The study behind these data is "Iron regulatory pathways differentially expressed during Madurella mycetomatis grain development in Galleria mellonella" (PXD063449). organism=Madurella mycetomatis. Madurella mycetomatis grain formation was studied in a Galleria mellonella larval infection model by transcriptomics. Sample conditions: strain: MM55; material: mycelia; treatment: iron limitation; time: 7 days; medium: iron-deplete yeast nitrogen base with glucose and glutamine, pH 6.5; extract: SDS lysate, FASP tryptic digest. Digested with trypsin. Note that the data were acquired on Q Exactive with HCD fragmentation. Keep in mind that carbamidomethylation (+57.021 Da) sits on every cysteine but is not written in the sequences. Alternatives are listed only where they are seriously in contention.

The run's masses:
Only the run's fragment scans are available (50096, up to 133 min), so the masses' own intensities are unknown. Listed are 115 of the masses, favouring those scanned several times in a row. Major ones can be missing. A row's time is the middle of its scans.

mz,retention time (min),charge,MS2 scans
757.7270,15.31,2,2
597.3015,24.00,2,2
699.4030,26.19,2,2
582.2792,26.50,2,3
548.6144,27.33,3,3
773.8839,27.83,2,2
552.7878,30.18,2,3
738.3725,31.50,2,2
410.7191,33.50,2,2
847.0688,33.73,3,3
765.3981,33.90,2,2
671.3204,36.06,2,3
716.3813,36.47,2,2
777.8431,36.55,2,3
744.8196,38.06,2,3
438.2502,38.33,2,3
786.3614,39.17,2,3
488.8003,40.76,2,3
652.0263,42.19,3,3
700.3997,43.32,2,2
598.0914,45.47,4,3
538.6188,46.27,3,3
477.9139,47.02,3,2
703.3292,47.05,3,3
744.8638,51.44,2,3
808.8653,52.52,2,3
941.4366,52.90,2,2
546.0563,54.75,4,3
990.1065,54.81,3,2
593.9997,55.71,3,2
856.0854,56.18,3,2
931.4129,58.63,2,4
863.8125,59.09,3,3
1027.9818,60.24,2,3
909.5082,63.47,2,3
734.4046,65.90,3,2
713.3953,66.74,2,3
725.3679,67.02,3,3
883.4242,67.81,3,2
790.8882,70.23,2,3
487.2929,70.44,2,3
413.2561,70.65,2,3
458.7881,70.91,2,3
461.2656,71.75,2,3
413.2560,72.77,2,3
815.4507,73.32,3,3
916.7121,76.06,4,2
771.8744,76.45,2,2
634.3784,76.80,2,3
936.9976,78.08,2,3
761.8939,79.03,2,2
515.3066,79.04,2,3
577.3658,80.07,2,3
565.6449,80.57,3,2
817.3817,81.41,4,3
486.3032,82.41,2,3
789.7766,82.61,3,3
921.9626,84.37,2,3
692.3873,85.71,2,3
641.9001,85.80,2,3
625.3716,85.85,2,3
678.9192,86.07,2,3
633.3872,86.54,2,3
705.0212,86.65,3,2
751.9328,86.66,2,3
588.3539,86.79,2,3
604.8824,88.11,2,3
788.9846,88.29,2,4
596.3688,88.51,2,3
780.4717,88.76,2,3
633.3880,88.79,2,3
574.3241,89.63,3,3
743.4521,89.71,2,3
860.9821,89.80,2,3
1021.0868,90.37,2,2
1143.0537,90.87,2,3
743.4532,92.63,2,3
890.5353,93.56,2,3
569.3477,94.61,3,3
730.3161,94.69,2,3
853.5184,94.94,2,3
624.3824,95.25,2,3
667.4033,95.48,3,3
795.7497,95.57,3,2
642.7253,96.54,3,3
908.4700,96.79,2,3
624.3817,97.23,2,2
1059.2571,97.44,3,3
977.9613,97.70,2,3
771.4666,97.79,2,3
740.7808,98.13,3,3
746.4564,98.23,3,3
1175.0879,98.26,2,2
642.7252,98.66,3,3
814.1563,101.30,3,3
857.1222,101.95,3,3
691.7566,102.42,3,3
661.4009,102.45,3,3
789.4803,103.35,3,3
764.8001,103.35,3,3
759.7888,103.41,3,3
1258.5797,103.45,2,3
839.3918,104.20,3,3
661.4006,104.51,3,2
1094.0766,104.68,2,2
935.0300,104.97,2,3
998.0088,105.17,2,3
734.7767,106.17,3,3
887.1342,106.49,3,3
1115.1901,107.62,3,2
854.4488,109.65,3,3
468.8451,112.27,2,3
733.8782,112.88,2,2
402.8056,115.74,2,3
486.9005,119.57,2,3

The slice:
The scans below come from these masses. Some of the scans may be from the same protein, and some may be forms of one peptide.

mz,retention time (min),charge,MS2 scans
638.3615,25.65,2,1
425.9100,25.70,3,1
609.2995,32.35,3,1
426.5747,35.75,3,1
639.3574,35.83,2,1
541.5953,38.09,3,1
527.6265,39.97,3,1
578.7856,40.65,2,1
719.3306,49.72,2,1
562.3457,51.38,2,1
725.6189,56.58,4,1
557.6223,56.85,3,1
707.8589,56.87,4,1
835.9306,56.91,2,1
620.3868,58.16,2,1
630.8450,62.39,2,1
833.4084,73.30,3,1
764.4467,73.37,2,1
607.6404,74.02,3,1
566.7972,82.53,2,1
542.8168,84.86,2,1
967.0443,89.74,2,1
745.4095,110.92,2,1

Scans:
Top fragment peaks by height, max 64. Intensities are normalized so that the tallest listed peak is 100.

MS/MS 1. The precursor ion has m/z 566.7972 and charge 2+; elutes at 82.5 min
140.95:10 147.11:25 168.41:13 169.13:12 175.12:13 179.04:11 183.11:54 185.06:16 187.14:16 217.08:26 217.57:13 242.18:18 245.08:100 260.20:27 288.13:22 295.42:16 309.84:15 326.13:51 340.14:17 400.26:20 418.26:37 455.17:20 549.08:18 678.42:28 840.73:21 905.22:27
Ions assigned:
y1 147.11
y2 260.20
y4 418.26
y6 678.42
b3 326.13
b4 455.17
y2-H2O 242.18
y4-H2O 400.26
a2 183.11
int(DE-CO) 217.08
int(DE) 245.08
Putative peptide: (-17.03)-QVDELFGTLK, probability 0.99
Protein: proline--tRNA ligase (MMYC01_207173, A0A175VYC2)

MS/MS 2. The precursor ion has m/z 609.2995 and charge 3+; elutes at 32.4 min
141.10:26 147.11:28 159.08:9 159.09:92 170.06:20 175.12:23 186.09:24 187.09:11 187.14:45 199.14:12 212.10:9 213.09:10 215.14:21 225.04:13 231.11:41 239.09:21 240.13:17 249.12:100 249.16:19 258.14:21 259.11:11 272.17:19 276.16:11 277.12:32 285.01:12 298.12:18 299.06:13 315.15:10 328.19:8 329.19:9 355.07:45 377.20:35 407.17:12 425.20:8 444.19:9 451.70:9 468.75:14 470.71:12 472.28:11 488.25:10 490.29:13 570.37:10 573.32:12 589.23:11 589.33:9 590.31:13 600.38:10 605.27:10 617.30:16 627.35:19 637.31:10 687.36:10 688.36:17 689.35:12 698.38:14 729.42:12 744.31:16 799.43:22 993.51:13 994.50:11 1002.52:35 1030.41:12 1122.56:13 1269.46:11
Ions assigned:
y1 147.11
y2 276.16
y3 377.20
y4 490.29
y5 627.35
y6 698.38
y7 799.43
y8++ 468.75
y9 993.51
y10 1122.56
b2 277.12
y2-H2O 258.14
y9-H2O++ 488.25
b2-H2O 259.11
a2 249.12
int(WQE) 444.19
W immonium 159.09
Putative peptide: EFLWQEGHTAHLTEK, probability 0.99
Protein: proline--tRNA ligase (MMYC01_207173, A0A175VYC2)

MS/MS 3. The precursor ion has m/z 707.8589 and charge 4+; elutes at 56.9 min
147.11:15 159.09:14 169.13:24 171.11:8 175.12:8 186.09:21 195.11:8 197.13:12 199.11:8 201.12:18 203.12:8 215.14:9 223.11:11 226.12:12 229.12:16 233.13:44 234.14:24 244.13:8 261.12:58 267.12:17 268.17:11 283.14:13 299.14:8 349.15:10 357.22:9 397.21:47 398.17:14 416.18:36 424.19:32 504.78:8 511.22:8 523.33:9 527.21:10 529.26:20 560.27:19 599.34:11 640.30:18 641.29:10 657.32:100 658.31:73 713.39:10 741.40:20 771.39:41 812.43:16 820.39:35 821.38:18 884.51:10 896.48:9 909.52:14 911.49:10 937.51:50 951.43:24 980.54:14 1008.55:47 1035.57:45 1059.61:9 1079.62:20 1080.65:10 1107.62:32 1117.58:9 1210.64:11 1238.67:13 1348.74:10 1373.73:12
Ions assigned:
y1 147.11
y2 234.14
y3 397.21
y3++ 199.11
y4 560.27
y5 657.32
y6 820.39
y7 951.43
b4 416.18
b5 529.26
b6 658.31
b7 771.39
b3-H2O 283.14
b4-H2O 398.17
b6-H2O 640.30
b13-NH3 1373.73
int(PVA) 268.17
int(KDL) 357.22
int(YPY) 424.19
int(PYYS) 511.22
Putative peptide: GDKDLEIPVAVRPTSEAVMYPYYSK, probability 0.90
Protein: proline--tRNA ligase (MMYC01_207173, A0A175VYC2)

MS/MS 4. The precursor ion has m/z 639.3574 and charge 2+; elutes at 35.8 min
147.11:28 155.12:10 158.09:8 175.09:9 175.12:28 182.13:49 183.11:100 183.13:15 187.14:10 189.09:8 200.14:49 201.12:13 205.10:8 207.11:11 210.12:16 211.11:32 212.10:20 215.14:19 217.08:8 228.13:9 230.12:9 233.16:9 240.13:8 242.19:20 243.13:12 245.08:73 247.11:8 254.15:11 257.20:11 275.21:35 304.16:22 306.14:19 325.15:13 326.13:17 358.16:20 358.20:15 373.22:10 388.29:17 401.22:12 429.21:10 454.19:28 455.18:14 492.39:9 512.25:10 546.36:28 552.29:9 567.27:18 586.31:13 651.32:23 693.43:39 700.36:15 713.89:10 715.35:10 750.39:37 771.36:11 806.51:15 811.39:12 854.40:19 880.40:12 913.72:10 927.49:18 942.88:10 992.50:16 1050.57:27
Ions assigned:
y1 147.11
y2 275.21
y3 388.29
y5 546.36
y6 693.43
y7 806.51
y9 1050.57
b2 228.13
y2-H2O 257.20
b2-H2O 210.12
b2-NH3 211.11
b3-H2O 325.15
b3-NH3 326.13
b4-H2O 454.19
b4-NH3 455.18
b5-H2O 567.27
b7-H2O 771.36
a2 200.14
int(FGT) 306.14
int(DEL) 358.16
Putative peptide: QVDELFGTLKK, probability 0.99
Protein: proline--tRNA ligase (MMYC01_207173, A0A175VYC2)
Probable co-eluting peptide: GLHAGTGGVIEVQNDLGGPK [z=3] - y4 358.20, y7 700.36, b9 750.39, y9 927.49

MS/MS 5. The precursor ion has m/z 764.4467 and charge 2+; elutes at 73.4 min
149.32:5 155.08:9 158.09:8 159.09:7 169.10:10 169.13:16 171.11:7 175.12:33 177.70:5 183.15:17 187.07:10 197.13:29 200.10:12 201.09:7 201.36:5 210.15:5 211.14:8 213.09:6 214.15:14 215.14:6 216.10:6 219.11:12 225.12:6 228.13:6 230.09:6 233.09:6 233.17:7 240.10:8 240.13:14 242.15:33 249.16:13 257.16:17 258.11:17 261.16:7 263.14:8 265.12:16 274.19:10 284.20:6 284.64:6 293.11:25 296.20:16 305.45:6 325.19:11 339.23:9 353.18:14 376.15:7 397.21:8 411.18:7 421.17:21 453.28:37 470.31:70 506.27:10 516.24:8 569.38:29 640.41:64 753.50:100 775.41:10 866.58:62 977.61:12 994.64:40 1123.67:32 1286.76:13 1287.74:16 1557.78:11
Ions assigned:
y1 175.12
y2 274.19
y4 470.31
y5 569.38
y6 640.41
y7 753.50
y8 866.58
y9 994.64
y10 1123.67
y11 1286.76
b3 242.15
y1-NH3 158.09
y2-NH3 257.16
y4-NH3 453.28
y9-NH3 977.61
b5-H2O 516.24
a3 214.15
int(VP-CO) 169.13
int(GI) 171.11
int(VP) 197.13
int(EQ-H2O) 240.10
int(EQ) 258.11
int(YE-CO) 265.12
int(YE) 293.11
int(VPV) 296.20
int(YEQ) 421.17
Putative peptide: AGIYEQLLAVPVVR, probability 0.99
Protein: proline--tRNA ligase (MMYC01_207173, A0A175VYC2)

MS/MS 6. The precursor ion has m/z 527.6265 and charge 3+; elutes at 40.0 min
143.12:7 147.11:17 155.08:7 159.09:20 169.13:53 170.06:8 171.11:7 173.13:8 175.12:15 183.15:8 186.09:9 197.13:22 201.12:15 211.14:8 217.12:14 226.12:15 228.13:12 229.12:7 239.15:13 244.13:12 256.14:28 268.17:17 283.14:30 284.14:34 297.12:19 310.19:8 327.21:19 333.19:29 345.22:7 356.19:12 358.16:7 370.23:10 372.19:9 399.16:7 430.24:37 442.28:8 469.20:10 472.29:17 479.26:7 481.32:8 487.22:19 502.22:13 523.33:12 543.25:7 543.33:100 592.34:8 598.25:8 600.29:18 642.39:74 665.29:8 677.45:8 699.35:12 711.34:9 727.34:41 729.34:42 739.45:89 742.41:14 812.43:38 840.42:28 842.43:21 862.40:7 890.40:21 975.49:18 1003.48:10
Ions assigned:
y2 217.12
y4 472.29
y5 543.33
y6 642.39
y7 739.45
y7++ 370.23
b4 372.19
b5 487.22
b6 600.29
b7 729.34
b8 842.43
y3-NH3 356.19
y4-NH3++ 228.13
b5-H2O 469.20
b7-H2O 711.34
int(PVA) 268.17
int(AVR) 327.21
int(DLE) 358.16
int(PVAVR) 523.33
Putative peptide: AGDKDLEIPVAVRPT, probability 0.99
Protein: proline--tRNA ligase (MMYC01_207173, A0A175VYC2)

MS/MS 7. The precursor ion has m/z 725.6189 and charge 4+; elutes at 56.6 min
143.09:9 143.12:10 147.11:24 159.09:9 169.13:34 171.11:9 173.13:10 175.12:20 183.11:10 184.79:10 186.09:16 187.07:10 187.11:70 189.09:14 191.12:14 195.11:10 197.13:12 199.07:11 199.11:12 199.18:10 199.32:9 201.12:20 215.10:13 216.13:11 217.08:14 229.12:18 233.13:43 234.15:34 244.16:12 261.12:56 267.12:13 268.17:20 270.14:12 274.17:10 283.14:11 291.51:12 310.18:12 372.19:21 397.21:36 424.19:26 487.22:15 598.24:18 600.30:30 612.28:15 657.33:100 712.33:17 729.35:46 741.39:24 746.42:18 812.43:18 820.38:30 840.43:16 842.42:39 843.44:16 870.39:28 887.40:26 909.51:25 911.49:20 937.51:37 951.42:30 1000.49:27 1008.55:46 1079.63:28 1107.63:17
Against scan 3, the neutral mass is about 71.04 Da heavier. Shared peaks include that scan's y1, y2, y3, y3++, y5, y6 and y7. Moved by the same mass: that scan's b4 to 487.22 (b5 here), b5 to 600.30 (b6 here), b6 to 729.35 (b7 here), b7 to 842.42 (b8 here).
Ions assigned:
y1 147.11
y2 234.15
y3 397.21
y3++ 199.11
y5 657.33
y6 820.38
y7 951.42
y22+++ 843.44
b4 372.19
b5 487.22
b6 600.30
b7 729.35
b8 842.42
y2-H2O 216.13
int(PVA) 268.17
Putative peptide: AGDKDLEIPVAVRPTSEAVMYPYYSK, probability 0.90
Protein: proline--tRNA ligase (MMYC01_207173, A0A175VYC2)

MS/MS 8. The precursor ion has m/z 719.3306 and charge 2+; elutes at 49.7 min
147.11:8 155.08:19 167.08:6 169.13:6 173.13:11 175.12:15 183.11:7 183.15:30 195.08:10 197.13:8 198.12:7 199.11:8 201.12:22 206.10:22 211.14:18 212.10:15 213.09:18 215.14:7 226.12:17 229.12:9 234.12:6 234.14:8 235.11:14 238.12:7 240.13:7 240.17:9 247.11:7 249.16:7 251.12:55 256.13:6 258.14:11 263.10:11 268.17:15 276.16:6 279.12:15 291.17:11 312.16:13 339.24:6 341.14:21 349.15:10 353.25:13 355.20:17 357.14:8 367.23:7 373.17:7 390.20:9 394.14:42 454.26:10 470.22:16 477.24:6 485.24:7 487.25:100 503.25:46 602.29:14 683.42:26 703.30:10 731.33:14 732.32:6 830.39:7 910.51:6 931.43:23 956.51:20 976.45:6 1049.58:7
Ions assigned:
y1 147.11
y2 276.16
y3 390.20
y4 487.25
y5 602.29
y6 731.33
y7 830.39
y8 931.43
b2 279.12
b3 394.14
y2-H2O 258.14
y3-NH3 373.17
y4-NH3 470.22
a2 251.12
int(PNE) 341.14
int(FDIT) 477.24
Putative peptide: MFDITVEDPNEK, probability 0.99
Protein: proline--tRNA ligase (MMYC01_207173, A0A175VYC2)

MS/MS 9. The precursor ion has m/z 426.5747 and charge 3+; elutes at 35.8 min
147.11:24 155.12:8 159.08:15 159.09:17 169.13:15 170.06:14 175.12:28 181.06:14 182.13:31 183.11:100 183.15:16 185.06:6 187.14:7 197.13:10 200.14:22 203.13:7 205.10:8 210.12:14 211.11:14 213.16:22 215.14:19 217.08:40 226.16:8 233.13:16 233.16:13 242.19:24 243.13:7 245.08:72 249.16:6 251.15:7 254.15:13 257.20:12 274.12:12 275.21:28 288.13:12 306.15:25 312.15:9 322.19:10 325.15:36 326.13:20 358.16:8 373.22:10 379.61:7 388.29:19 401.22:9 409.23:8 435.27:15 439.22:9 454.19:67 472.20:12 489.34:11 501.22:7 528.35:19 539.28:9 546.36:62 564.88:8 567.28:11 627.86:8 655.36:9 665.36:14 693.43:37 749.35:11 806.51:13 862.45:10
Same neutral mass as scan 4, at another charge and at about the same time. The peaks in common include that scan's y1, y2, y3, y5, y6 and y7.
Ions assigned:
y1 147.11
y2 275.21
y3 388.29
y4 489.34
y5 546.36
y6 693.43
y7 806.51
b4 472.20
y2-H2O 257.20
y5-H2O 528.35
b2-H2O 210.12
b2-NH3 211.11
b3-H2O 325.15
b3-NH3 326.13
b4-H2O 454.19
b5-H2O 567.28
a2 200.14
int(FGT-H2O) 288.13
int(FGT) 306.15
int(DEL) 358.16
Putative peptide: QVDELFGTLKK, probability 0.99
Protein: proline--tRNA ligase (MMYC01_207173, A0A175VYC2)

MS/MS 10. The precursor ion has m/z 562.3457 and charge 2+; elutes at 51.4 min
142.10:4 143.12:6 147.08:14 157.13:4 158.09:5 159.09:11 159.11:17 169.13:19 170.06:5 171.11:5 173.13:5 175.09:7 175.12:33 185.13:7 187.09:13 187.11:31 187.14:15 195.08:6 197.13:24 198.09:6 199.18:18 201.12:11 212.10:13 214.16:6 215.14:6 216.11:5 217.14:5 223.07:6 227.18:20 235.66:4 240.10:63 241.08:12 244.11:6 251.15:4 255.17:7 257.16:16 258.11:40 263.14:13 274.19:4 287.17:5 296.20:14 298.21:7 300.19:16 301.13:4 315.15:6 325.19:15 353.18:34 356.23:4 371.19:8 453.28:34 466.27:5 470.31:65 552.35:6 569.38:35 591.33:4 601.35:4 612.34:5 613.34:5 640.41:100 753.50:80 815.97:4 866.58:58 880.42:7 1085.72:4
Against scan 5, the neutral mass is about 404.20 Da lighter. Shared peaks include that scan's y1, y2, y4, y5, y6, y7 and y8.
Ions assigned:
y1 175.12
y2 274.19
y4 470.31
y5 569.38
y6 640.41
y7 753.50
y8 866.58
b2 258.11
b3 371.19
y1-NH3 158.09
y2-NH3 257.16
y3-NH3 356.23
y4-NH3 453.28
y5-NH3 552.35
b2-H2O 240.10
b2-NH3 241.08
b3-H2O 353.18
b4-H2O 466.27
int(AV-CO) 143.12
int(LA-CO) 157.13
int(VP-CO) 169.13
int(AV) 171.11
int(LA) 185.13
int(VP) 197.13
int(LL-CO) 199.18
int(LL) 227.18
int(VPV) 296.20
int(LLA) 298.21
Putative peptide: EQLLAVPVVR, probability 0.99
Protein: proline--tRNA ligase (MMYC01_207173, A0A175VYC2)

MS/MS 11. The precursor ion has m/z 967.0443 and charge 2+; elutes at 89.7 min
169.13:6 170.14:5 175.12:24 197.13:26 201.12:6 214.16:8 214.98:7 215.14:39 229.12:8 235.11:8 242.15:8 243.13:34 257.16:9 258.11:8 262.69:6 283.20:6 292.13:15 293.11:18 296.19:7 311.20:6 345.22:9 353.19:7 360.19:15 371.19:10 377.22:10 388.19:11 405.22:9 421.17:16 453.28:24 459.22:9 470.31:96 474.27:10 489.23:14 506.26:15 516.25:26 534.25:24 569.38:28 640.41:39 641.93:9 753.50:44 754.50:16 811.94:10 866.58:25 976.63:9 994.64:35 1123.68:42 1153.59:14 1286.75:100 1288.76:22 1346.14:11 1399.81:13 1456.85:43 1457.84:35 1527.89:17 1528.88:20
Against scan 5, the neutral mass is about 405.20 Da heavier. The peaks in common include scan 5's y4, y5, y6, y7, y8, y9, y10 and y11.
Ions assigned:
y1 175.12
y4 470.31
y5 569.38
y6 640.41
y7 753.50
y8 866.58
y9 994.64
y10 1123.68
y11 1286.75
y13 1456.85
y14 1527.89
b2 243.13
b5 534.25
y2-NH3 257.16
y4-NH3 453.28
b3-H2O 388.19
b4-H2O 459.22
b5-H2O 516.25
a2 215.14
int(VP-CO) 169.13
int(VP) 197.13
int(QL-CO) 214.16
int(YA) 235.11
int(QL) 242.15
int(EQ) 258.11
int(YAG) 292.13
int(YE) 293.11
int(EQL) 371.19
int(LYAG) 405.22
int(YEQ) 421.17
y14 iso1 1528.88
Putative peptide: ELYAGIYEQLLAVPVVR, probability 0.99
Protein: proline--tRNA ligase (MMYC01_207173, A0A175VYC2)

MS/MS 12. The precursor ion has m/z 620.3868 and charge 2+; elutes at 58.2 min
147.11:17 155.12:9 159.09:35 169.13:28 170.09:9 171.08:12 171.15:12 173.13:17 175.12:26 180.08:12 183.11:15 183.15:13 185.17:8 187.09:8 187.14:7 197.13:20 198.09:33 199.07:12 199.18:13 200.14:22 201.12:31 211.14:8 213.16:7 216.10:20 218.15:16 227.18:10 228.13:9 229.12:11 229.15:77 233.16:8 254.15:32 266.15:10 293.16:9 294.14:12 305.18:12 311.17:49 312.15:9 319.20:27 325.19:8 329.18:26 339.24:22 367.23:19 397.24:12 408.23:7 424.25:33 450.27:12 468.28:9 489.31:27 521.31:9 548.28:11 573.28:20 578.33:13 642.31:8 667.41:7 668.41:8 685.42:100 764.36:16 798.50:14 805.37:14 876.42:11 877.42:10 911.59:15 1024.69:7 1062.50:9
Ions assigned:
y1 147.11
y2 218.15
y3 319.20
y5 489.31
y7 685.42
y8 798.50
y9 911.59
y10 1024.69
b2 216.10
b3 329.18
y2-H2O 200.14
y2-NH3 201.12
y7-H2O 667.41
b2-H2O 198.09
b2-NH3 199.07
b3-H2O 311.17
b3-NH3 312.15
b4-H2O 424.25
int(PVG) 254.15
int(IPVG) 367.23
int(PVGLT) 468.28
Putative peptide: QSILIPVGLTAK, probability 0.99
Protein: proline--tRNA ligase (MMYC01_207173, A0A175VYC2)

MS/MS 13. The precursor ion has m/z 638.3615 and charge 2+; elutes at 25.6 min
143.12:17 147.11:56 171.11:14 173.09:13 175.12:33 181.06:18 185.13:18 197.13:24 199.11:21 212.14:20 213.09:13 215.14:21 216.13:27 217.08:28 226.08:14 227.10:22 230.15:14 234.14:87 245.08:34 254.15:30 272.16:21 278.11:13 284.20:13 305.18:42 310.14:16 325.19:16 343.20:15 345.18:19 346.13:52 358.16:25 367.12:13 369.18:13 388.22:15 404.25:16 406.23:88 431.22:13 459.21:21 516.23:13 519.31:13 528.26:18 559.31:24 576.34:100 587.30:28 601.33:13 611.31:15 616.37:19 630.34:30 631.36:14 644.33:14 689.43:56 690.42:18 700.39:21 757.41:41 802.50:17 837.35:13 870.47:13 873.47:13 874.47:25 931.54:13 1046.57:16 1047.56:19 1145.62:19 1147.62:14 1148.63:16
Ions assigned:
y1 147.11
y2 234.14
y3 305.18
y4 406.23
y5 519.31
y6 576.34
y7 689.43
y8 802.50
y9 931.54
y10 1046.57
y11 1147.62
b2 230.15
b3 345.18
b5 587.30
b6 700.39
b7 757.41
y2-H2O 216.13
y4-H2O 388.22
y6-NH3 559.31
b2-H2O 212.14
int(IG-CO) 143.12
int(IG) 171.11
int(TA) 173.09
int(IT-H2O) 197.13
int(IT) 215.14
int(TD) 217.08
int(DE) 245.08
int(GIT-H2O) 254.15
int(GIT) 272.16
int(IIG) 284.20
int(GITA) 343.20
int(TDE) 346.13
int(DEI) 358.16
int(TDEI) 459.21
Putative peptide: KTDEIIGITASK, probability 0.99
Protein: proline--tRNA ligase (MMYC01_207173, A0A175VYC2)

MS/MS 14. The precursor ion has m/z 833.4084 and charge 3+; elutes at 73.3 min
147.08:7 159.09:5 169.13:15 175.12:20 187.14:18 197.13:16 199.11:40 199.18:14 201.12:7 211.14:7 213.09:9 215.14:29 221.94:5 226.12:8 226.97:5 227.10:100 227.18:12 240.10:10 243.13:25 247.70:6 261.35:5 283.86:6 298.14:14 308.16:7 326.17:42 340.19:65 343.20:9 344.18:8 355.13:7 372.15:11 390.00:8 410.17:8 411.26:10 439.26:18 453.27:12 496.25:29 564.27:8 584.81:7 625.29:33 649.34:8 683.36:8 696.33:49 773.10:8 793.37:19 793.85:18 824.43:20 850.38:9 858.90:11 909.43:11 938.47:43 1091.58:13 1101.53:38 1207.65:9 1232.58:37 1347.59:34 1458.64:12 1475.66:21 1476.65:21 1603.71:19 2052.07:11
Ions assigned:
y1 175.12
y4 496.25
y5 625.29
y6 696.33
y7 824.43
y8 938.47
y9 1101.53
y10 1232.58
y11 1347.59
y12 1475.66
y13 1603.71
y14++ 858.90
y15++ 909.43
b2 197.13
b3 326.17
b4 439.26
y12-NH3 1458.64
y13-H2O++ 793.37
y13-NH3++ 793.85
y14-NH3++ 850.38
b3-H2O 308.16
a2 169.13
a4 411.26
int(TI-CO) 187.14
int(PE-CO) 199.11
int(LL-CO) 199.18
int(TI) 215.14
int(PE) 227.10
int(LL) 227.18
int(EL) 243.13
int(PEL) 340.19
int(TIQ) 343.20
int(QQD) 372.15
int(PELL) 453.27
int(PELLET) 683.36
y12 iso1 1476.65
Putative peptide: VPELLETIQQDMYNKAESAYR, probability 0.99
Protein: proline--tRNA ligase (MMYC01_207173, A0A175VYC2)

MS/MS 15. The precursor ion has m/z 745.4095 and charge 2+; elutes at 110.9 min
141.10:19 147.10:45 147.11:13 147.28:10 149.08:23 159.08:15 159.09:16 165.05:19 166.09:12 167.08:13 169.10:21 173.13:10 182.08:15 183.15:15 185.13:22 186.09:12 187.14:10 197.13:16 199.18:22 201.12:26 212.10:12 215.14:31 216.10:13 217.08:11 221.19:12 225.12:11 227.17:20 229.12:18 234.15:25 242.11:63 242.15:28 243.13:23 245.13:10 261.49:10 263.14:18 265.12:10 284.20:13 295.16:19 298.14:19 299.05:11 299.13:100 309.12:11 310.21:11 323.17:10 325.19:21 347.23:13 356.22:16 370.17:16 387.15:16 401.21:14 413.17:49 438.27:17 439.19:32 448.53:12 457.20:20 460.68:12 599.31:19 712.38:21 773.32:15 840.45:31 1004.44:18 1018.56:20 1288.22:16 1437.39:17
Ions assigned:
y1 182.08
y2 295.16
b2 185.13
b3 242.15
b6 599.31
b7 712.38
b8 840.45
Putative peptide: LAGEEVLQILELY, probability 0.85 / anything else, probability 0.15
Protein: proline--tRNA ligase (MMYC01_207173, A0A175VYC2)

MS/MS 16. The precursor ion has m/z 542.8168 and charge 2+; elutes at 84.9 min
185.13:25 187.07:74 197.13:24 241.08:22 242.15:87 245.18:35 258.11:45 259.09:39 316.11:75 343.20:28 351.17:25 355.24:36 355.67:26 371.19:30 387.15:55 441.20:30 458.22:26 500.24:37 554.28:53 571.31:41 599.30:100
Compared with scan 15, this peptide measures about 405.19 Da lighter. Recurring here: that scan's b2, b3 and b6.
Ions assigned:
y2 245.18
b2 185.13
b3 242.15
b4 371.19
b5 500.24
b6 599.30
y3-H2O 355.24
a4 343.20
int(AGE) 258.11
int(GEE) 316.11
int(AGEE) 387.15
Putative peptide: LAGEEVLQIL, probability 0.99
Protein: proline--tRNA ligase (MMYC01_207173, A0A175VYC2)

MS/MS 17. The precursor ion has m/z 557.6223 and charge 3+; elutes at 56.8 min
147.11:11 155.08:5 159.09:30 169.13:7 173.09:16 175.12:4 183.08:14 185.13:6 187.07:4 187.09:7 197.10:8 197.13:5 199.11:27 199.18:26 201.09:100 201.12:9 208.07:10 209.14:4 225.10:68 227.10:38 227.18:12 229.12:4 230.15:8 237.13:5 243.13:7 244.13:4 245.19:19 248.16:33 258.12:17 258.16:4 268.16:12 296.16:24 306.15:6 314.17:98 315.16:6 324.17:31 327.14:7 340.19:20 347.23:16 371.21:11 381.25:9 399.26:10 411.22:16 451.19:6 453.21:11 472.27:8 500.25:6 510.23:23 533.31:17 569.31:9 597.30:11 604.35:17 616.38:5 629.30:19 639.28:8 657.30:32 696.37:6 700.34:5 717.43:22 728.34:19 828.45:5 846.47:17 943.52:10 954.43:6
Ions assigned:
y1 147.11
y2 248.16
y3 347.23
y4 533.31
y5 604.35
y6 717.43
y7 846.47
y8 943.52
y8++ 472.27
b2 225.10
b3 324.17
b4 453.21
b5 510.23
b6 657.30
b7 728.34
b9 954.43
y2-H2O 230.15
b3-H2O 306.15
b6-H2O 639.28
a2 197.10
a6 629.30
a7 700.34
int(ELA-H2O) 296.16
int(ELA) 314.17
int(PEL) 340.19
int(LAW) 371.21
int(APEL) 411.22
int(ELAW) 500.25
int(PELAW) 597.30
int(PELAWV) 696.37
W immonium 159.09
Putative peptide: SHVEGFAPELAWVTK, probability 0.99
Protein: proline--tRNA ligase (MMYC01_207173, A0A175VYC2)

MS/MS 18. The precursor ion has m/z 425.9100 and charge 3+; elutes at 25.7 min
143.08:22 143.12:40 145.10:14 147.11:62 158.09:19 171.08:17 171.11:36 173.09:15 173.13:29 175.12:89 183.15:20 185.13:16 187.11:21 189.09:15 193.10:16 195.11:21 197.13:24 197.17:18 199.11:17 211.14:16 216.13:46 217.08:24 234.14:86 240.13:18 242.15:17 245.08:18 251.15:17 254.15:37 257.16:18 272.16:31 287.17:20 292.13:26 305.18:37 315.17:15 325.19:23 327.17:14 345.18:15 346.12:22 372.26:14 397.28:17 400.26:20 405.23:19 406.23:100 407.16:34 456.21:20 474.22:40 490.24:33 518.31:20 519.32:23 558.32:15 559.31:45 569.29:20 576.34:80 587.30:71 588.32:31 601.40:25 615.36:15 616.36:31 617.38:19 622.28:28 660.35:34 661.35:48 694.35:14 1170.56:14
The same neutral mass as scan 13, in a different charge state and at about the same time. The peaks in common include scan 13's b3, b5, y1, y2, y3, y4, y5 and y6.
Ions assigned:
y1 147.11
y2 234.14
y3 305.18
y4 406.23
y5 519.32
y6 576.34
b3 345.18
b3++ 173.09
b4 474.22
b5 587.30
y2-H2O 216.13
y3-H2O 287.17
y6-H2O 558.32
y6-NH3 559.31
b3-H2O 327.17
b4-H2O 456.21
b5-H2O 569.29
int(GIT-H2O) 254.15
int(GIT) 272.16
int(TDE) 346.12
Putative peptide: KTDEIIGITASK, probability 0.99
Protein: proline--tRNA ligase (MMYC01_207173, A0A175VYC2)

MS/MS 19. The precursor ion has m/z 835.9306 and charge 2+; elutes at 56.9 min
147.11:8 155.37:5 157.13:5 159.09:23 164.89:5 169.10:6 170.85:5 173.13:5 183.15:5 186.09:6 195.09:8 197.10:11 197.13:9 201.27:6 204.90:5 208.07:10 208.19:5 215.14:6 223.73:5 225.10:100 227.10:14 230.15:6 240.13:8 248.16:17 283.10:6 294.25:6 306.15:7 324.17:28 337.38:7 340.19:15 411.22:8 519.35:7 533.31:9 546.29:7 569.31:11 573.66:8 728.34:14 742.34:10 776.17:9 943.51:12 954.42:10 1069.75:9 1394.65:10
The same neutral mass as scan 17, at another charge and at about the same time. Recurring here: scan 17's b2, b3, b7, b9, y1, y2, y4 and y8.
Ions assigned:
y1 147.11
y2 248.16
y4 533.31
y8 943.51
b2 225.10
b3 324.17
b7 728.34
b9 954.42
y2-H2O 230.15
b3-H2O 306.15
a2 197.10
int(AP) 169.10
int(PE) 227.10
int(PEL) 340.19
int(APEL) 411.22
W immonium 159.09
Putative peptide: SHVEGFAPELAWVTK, probability 0.99
Protein: proline--tRNA ligase (MMYC01_207173, A0A175VYC2)

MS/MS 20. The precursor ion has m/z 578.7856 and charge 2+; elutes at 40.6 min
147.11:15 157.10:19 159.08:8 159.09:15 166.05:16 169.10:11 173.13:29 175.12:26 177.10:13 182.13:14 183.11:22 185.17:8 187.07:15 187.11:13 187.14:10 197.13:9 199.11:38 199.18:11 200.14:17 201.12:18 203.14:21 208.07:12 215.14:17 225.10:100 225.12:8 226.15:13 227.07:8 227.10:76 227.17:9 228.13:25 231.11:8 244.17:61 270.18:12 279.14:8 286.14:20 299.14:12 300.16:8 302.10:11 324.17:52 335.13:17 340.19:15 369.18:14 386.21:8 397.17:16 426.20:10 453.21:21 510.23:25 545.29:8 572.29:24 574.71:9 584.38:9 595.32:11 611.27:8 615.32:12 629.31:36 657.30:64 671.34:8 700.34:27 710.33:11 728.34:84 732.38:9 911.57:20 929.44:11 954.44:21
Against scan 17, this peptide measures about 514.29 Da lighter. Shared peaks include scan 17's b2, b3, b4, b5, b6, b7 and b9. Moved by the same mass: that scan's y6 to 203.14 (y2 here).
Ions assigned:
y2 203.14
b2 225.10
b3 324.17
b4 453.21
b5 510.23
b6 657.30
b7 728.34
b9 954.44
b7-H2O 710.33
a6 629.31
a7 700.34
int(VEG) 286.14
int(PEL) 340.19
Putative peptide: SHVEGFAPELA, probability 0.99
Protein: proline--tRNA ligase (MMYC01_207173, A0A175VYC2)

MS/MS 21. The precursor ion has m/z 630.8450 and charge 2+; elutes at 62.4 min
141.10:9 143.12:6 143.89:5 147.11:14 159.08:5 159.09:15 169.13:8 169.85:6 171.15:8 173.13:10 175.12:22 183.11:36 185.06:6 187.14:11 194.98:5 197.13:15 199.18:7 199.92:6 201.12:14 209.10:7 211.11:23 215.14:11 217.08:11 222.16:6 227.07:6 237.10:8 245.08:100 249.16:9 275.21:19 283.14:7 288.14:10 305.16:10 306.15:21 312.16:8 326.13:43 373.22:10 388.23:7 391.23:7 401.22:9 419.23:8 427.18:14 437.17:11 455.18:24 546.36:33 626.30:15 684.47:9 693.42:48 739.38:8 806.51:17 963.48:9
Against scan 4, the neutral mass is about 17.02 Da lighter. Shared peaks include that scan's y1, y2, y5, y6 and y7. Moved by the same mass: that scan's b2 to 211.11.
Ions assigned:
y1 147.11
y2 275.21
y5 546.36
y6 693.42
y7 806.51
b2 211.11
b3 326.13
b4 455.18
b4-H2O 437.17
a2 183.11
a4 427.18
int(FGT-H2O) 288.14
int(FGT) 306.15
int(LFGT) 419.23
Putative peptide: (-17.03)-QVDELFGTLKK, probability 0.99
Protein: proline--tRNA ligase (MMYC01_207173, A0A175VYC2)

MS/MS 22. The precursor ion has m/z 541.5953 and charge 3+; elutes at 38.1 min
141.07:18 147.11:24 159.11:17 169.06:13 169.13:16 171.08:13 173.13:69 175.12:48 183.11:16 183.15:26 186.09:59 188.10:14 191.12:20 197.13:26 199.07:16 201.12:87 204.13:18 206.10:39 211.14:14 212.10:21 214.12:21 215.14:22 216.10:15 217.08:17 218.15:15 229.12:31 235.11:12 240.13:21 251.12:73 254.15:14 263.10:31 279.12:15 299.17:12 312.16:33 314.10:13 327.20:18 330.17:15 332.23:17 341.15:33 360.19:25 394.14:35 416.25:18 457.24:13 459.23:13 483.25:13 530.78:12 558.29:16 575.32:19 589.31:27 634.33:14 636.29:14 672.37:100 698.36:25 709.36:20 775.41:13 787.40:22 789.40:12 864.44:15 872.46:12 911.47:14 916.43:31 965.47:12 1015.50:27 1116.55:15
Relative to scan 8, this peptide measures about 185.12 Da heavier. Recurring here: scan 8's b2, b3 and y1. Moved by the same mass: that scan's y3 to 575.32 (y5 here), y4 to 672.37 (y6 here), y5 to 787.40 (y7 here), y6 to 916.43 (y8 here), y7 to 1015.50 (y9 here).
Ions assigned:
y1 147.11
y2 204.13
y3 332.23
y5 575.32
y6 672.37
y7 787.40
y8 916.43
y9 1015.50
y10 1116.55
b2 279.12
b3 394.14
y5-NH3 558.29
a2 251.12
int(DIT-H2O) 312.16
int(DIT) 330.17
int(PNE) 341.15
Putative peptide: MFDITVEDPNEKGK, probability 0.99
Protein: proline--tRNA ligase (MMYC01_207173, A0A175VYC2)

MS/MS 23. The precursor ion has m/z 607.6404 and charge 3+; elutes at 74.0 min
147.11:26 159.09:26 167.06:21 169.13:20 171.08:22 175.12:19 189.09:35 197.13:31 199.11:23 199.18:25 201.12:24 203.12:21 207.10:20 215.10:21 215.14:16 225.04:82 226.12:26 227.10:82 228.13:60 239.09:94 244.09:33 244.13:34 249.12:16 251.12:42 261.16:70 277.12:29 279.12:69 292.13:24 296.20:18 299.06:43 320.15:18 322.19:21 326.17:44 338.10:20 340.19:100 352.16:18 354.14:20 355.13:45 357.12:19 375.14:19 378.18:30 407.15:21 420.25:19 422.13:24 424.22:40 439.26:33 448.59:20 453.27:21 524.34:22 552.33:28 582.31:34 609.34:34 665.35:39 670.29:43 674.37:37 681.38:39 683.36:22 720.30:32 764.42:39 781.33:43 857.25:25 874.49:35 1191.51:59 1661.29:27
Against scan 14, the neutral mass is about 677.30 Da lighter. Recurring here: scan 14's b2, b3 and b4. Shifted by that mass: that scan's y9 to 424.22 (y3 here), y11 to 670.29 (y5 here).
Ions assigned:
y1 147.11
y2 261.16
y3 424.22
y5 670.29
b2 197.13
b3 326.17
b4 439.26
b5 552.33
b6 681.38
y2-NH3 244.13
y6-NH3 781.33
b7-H2O 764.42
a2 169.13
a5 524.34
int(PEL) 340.19
int(QDM) 375.14
int(PELL) 453.27
int(PELLE) 582.31
int(PELLET) 683.36
Putative peptide: VPELLETIQQDMYNK, probability 0.99
Protein: proline--tRNA ligase (MMYC01_207173, A0A175VYC2)

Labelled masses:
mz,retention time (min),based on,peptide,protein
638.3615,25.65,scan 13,KTDEIIGITASK,proline--tRNA ligase (A0A175VYC2)
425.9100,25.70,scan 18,KTDEIIGITASK,proline--tRNA ligase (A0A175VYC2)
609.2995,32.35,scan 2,EFLWQEGHTAHLTEK,proline--tRNA ligase (A0A175VYC2)
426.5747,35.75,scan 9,QVDELFGTLKK,proline--tRNA ligase (A0A175VYC2)
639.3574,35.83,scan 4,QVDELFGTLKK,proline--tRNA ligase (A0A175VYC2)
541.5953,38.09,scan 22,MFDITVEDPNEKGK,proline--tRNA ligase (A0A175VYC2)
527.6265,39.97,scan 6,AGDKDLEIPVAVRPT,proline--tRNA ligase (A0A175VYC2)
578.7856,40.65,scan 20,SHVEGFAPELA,proline--tRNA ligase (A0A175VYC2)
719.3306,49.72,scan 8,MFDITVEDPNEK,proline--tRNA ligase (A0A175VYC2)
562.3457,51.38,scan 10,EQLLAVPVVR,proline--tRNA ligase (A0A175VYC2)
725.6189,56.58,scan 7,AGDKDLEIPVAVRPTSEAVMYPYYSK,proline--tRNA ligase (A0A175VYC2)
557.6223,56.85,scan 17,SHVEGFAPELAWVTK,proline--tRNA ligase (A0A175VYC2)
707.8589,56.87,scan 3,GDKDLEIPVAVRPTSEAVMYPYYSK,proline--tRNA ligase (A0A175VYC2)
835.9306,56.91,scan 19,SHVEGFAPELAWVTK,proline--tRNA ligase (A0A175VYC2)
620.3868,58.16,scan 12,QSILIPVGLTAK,proline--tRNA ligase (A0A175VYC2)
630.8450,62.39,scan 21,(-17.03)-QVDELFGTLKK,proline--tRNA ligase (A0A175VYC2)
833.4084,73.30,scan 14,VPELLETIQQDMYNKAESAYR,proline--tRNA ligase (A0A175VYC2)
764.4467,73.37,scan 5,AGIYEQLLAVPVVR,proline--tRNA ligase (A0A175VYC2)
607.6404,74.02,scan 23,VPELLETIQQDMYNK,proline--tRNA ligase (A0A175VYC2)
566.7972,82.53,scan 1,(-17.03)-QVDELFGTLK,proline--tRNA ligase (A0A175VYC2)
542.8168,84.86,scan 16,LAGEEVLQIL,proline--tRNA ligase (A0A175VYC2)
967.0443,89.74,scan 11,ELYAGIYEQLLAVPVVR,proline--tRNA ligase (A0A175VYC2)
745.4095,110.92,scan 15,LAGEEVLQILELY,proline--tRNA ligase (A0A175VYC2)

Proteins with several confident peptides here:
- Scans 1, 2, 3, 4, 5, 6, 7, 8, 9, 10, 11, 12, 13, 14, 15, 16, 17, 18, 19, 20, 21, 22 and 23: 19 peptides of proline--tRNA ligase (MMYC01_207173, A0A175VYC2). These scans cover residues 42-53, 126-166, 200-241, 285-298, 337-348, 360-370 and 435-455 of its 555 residues.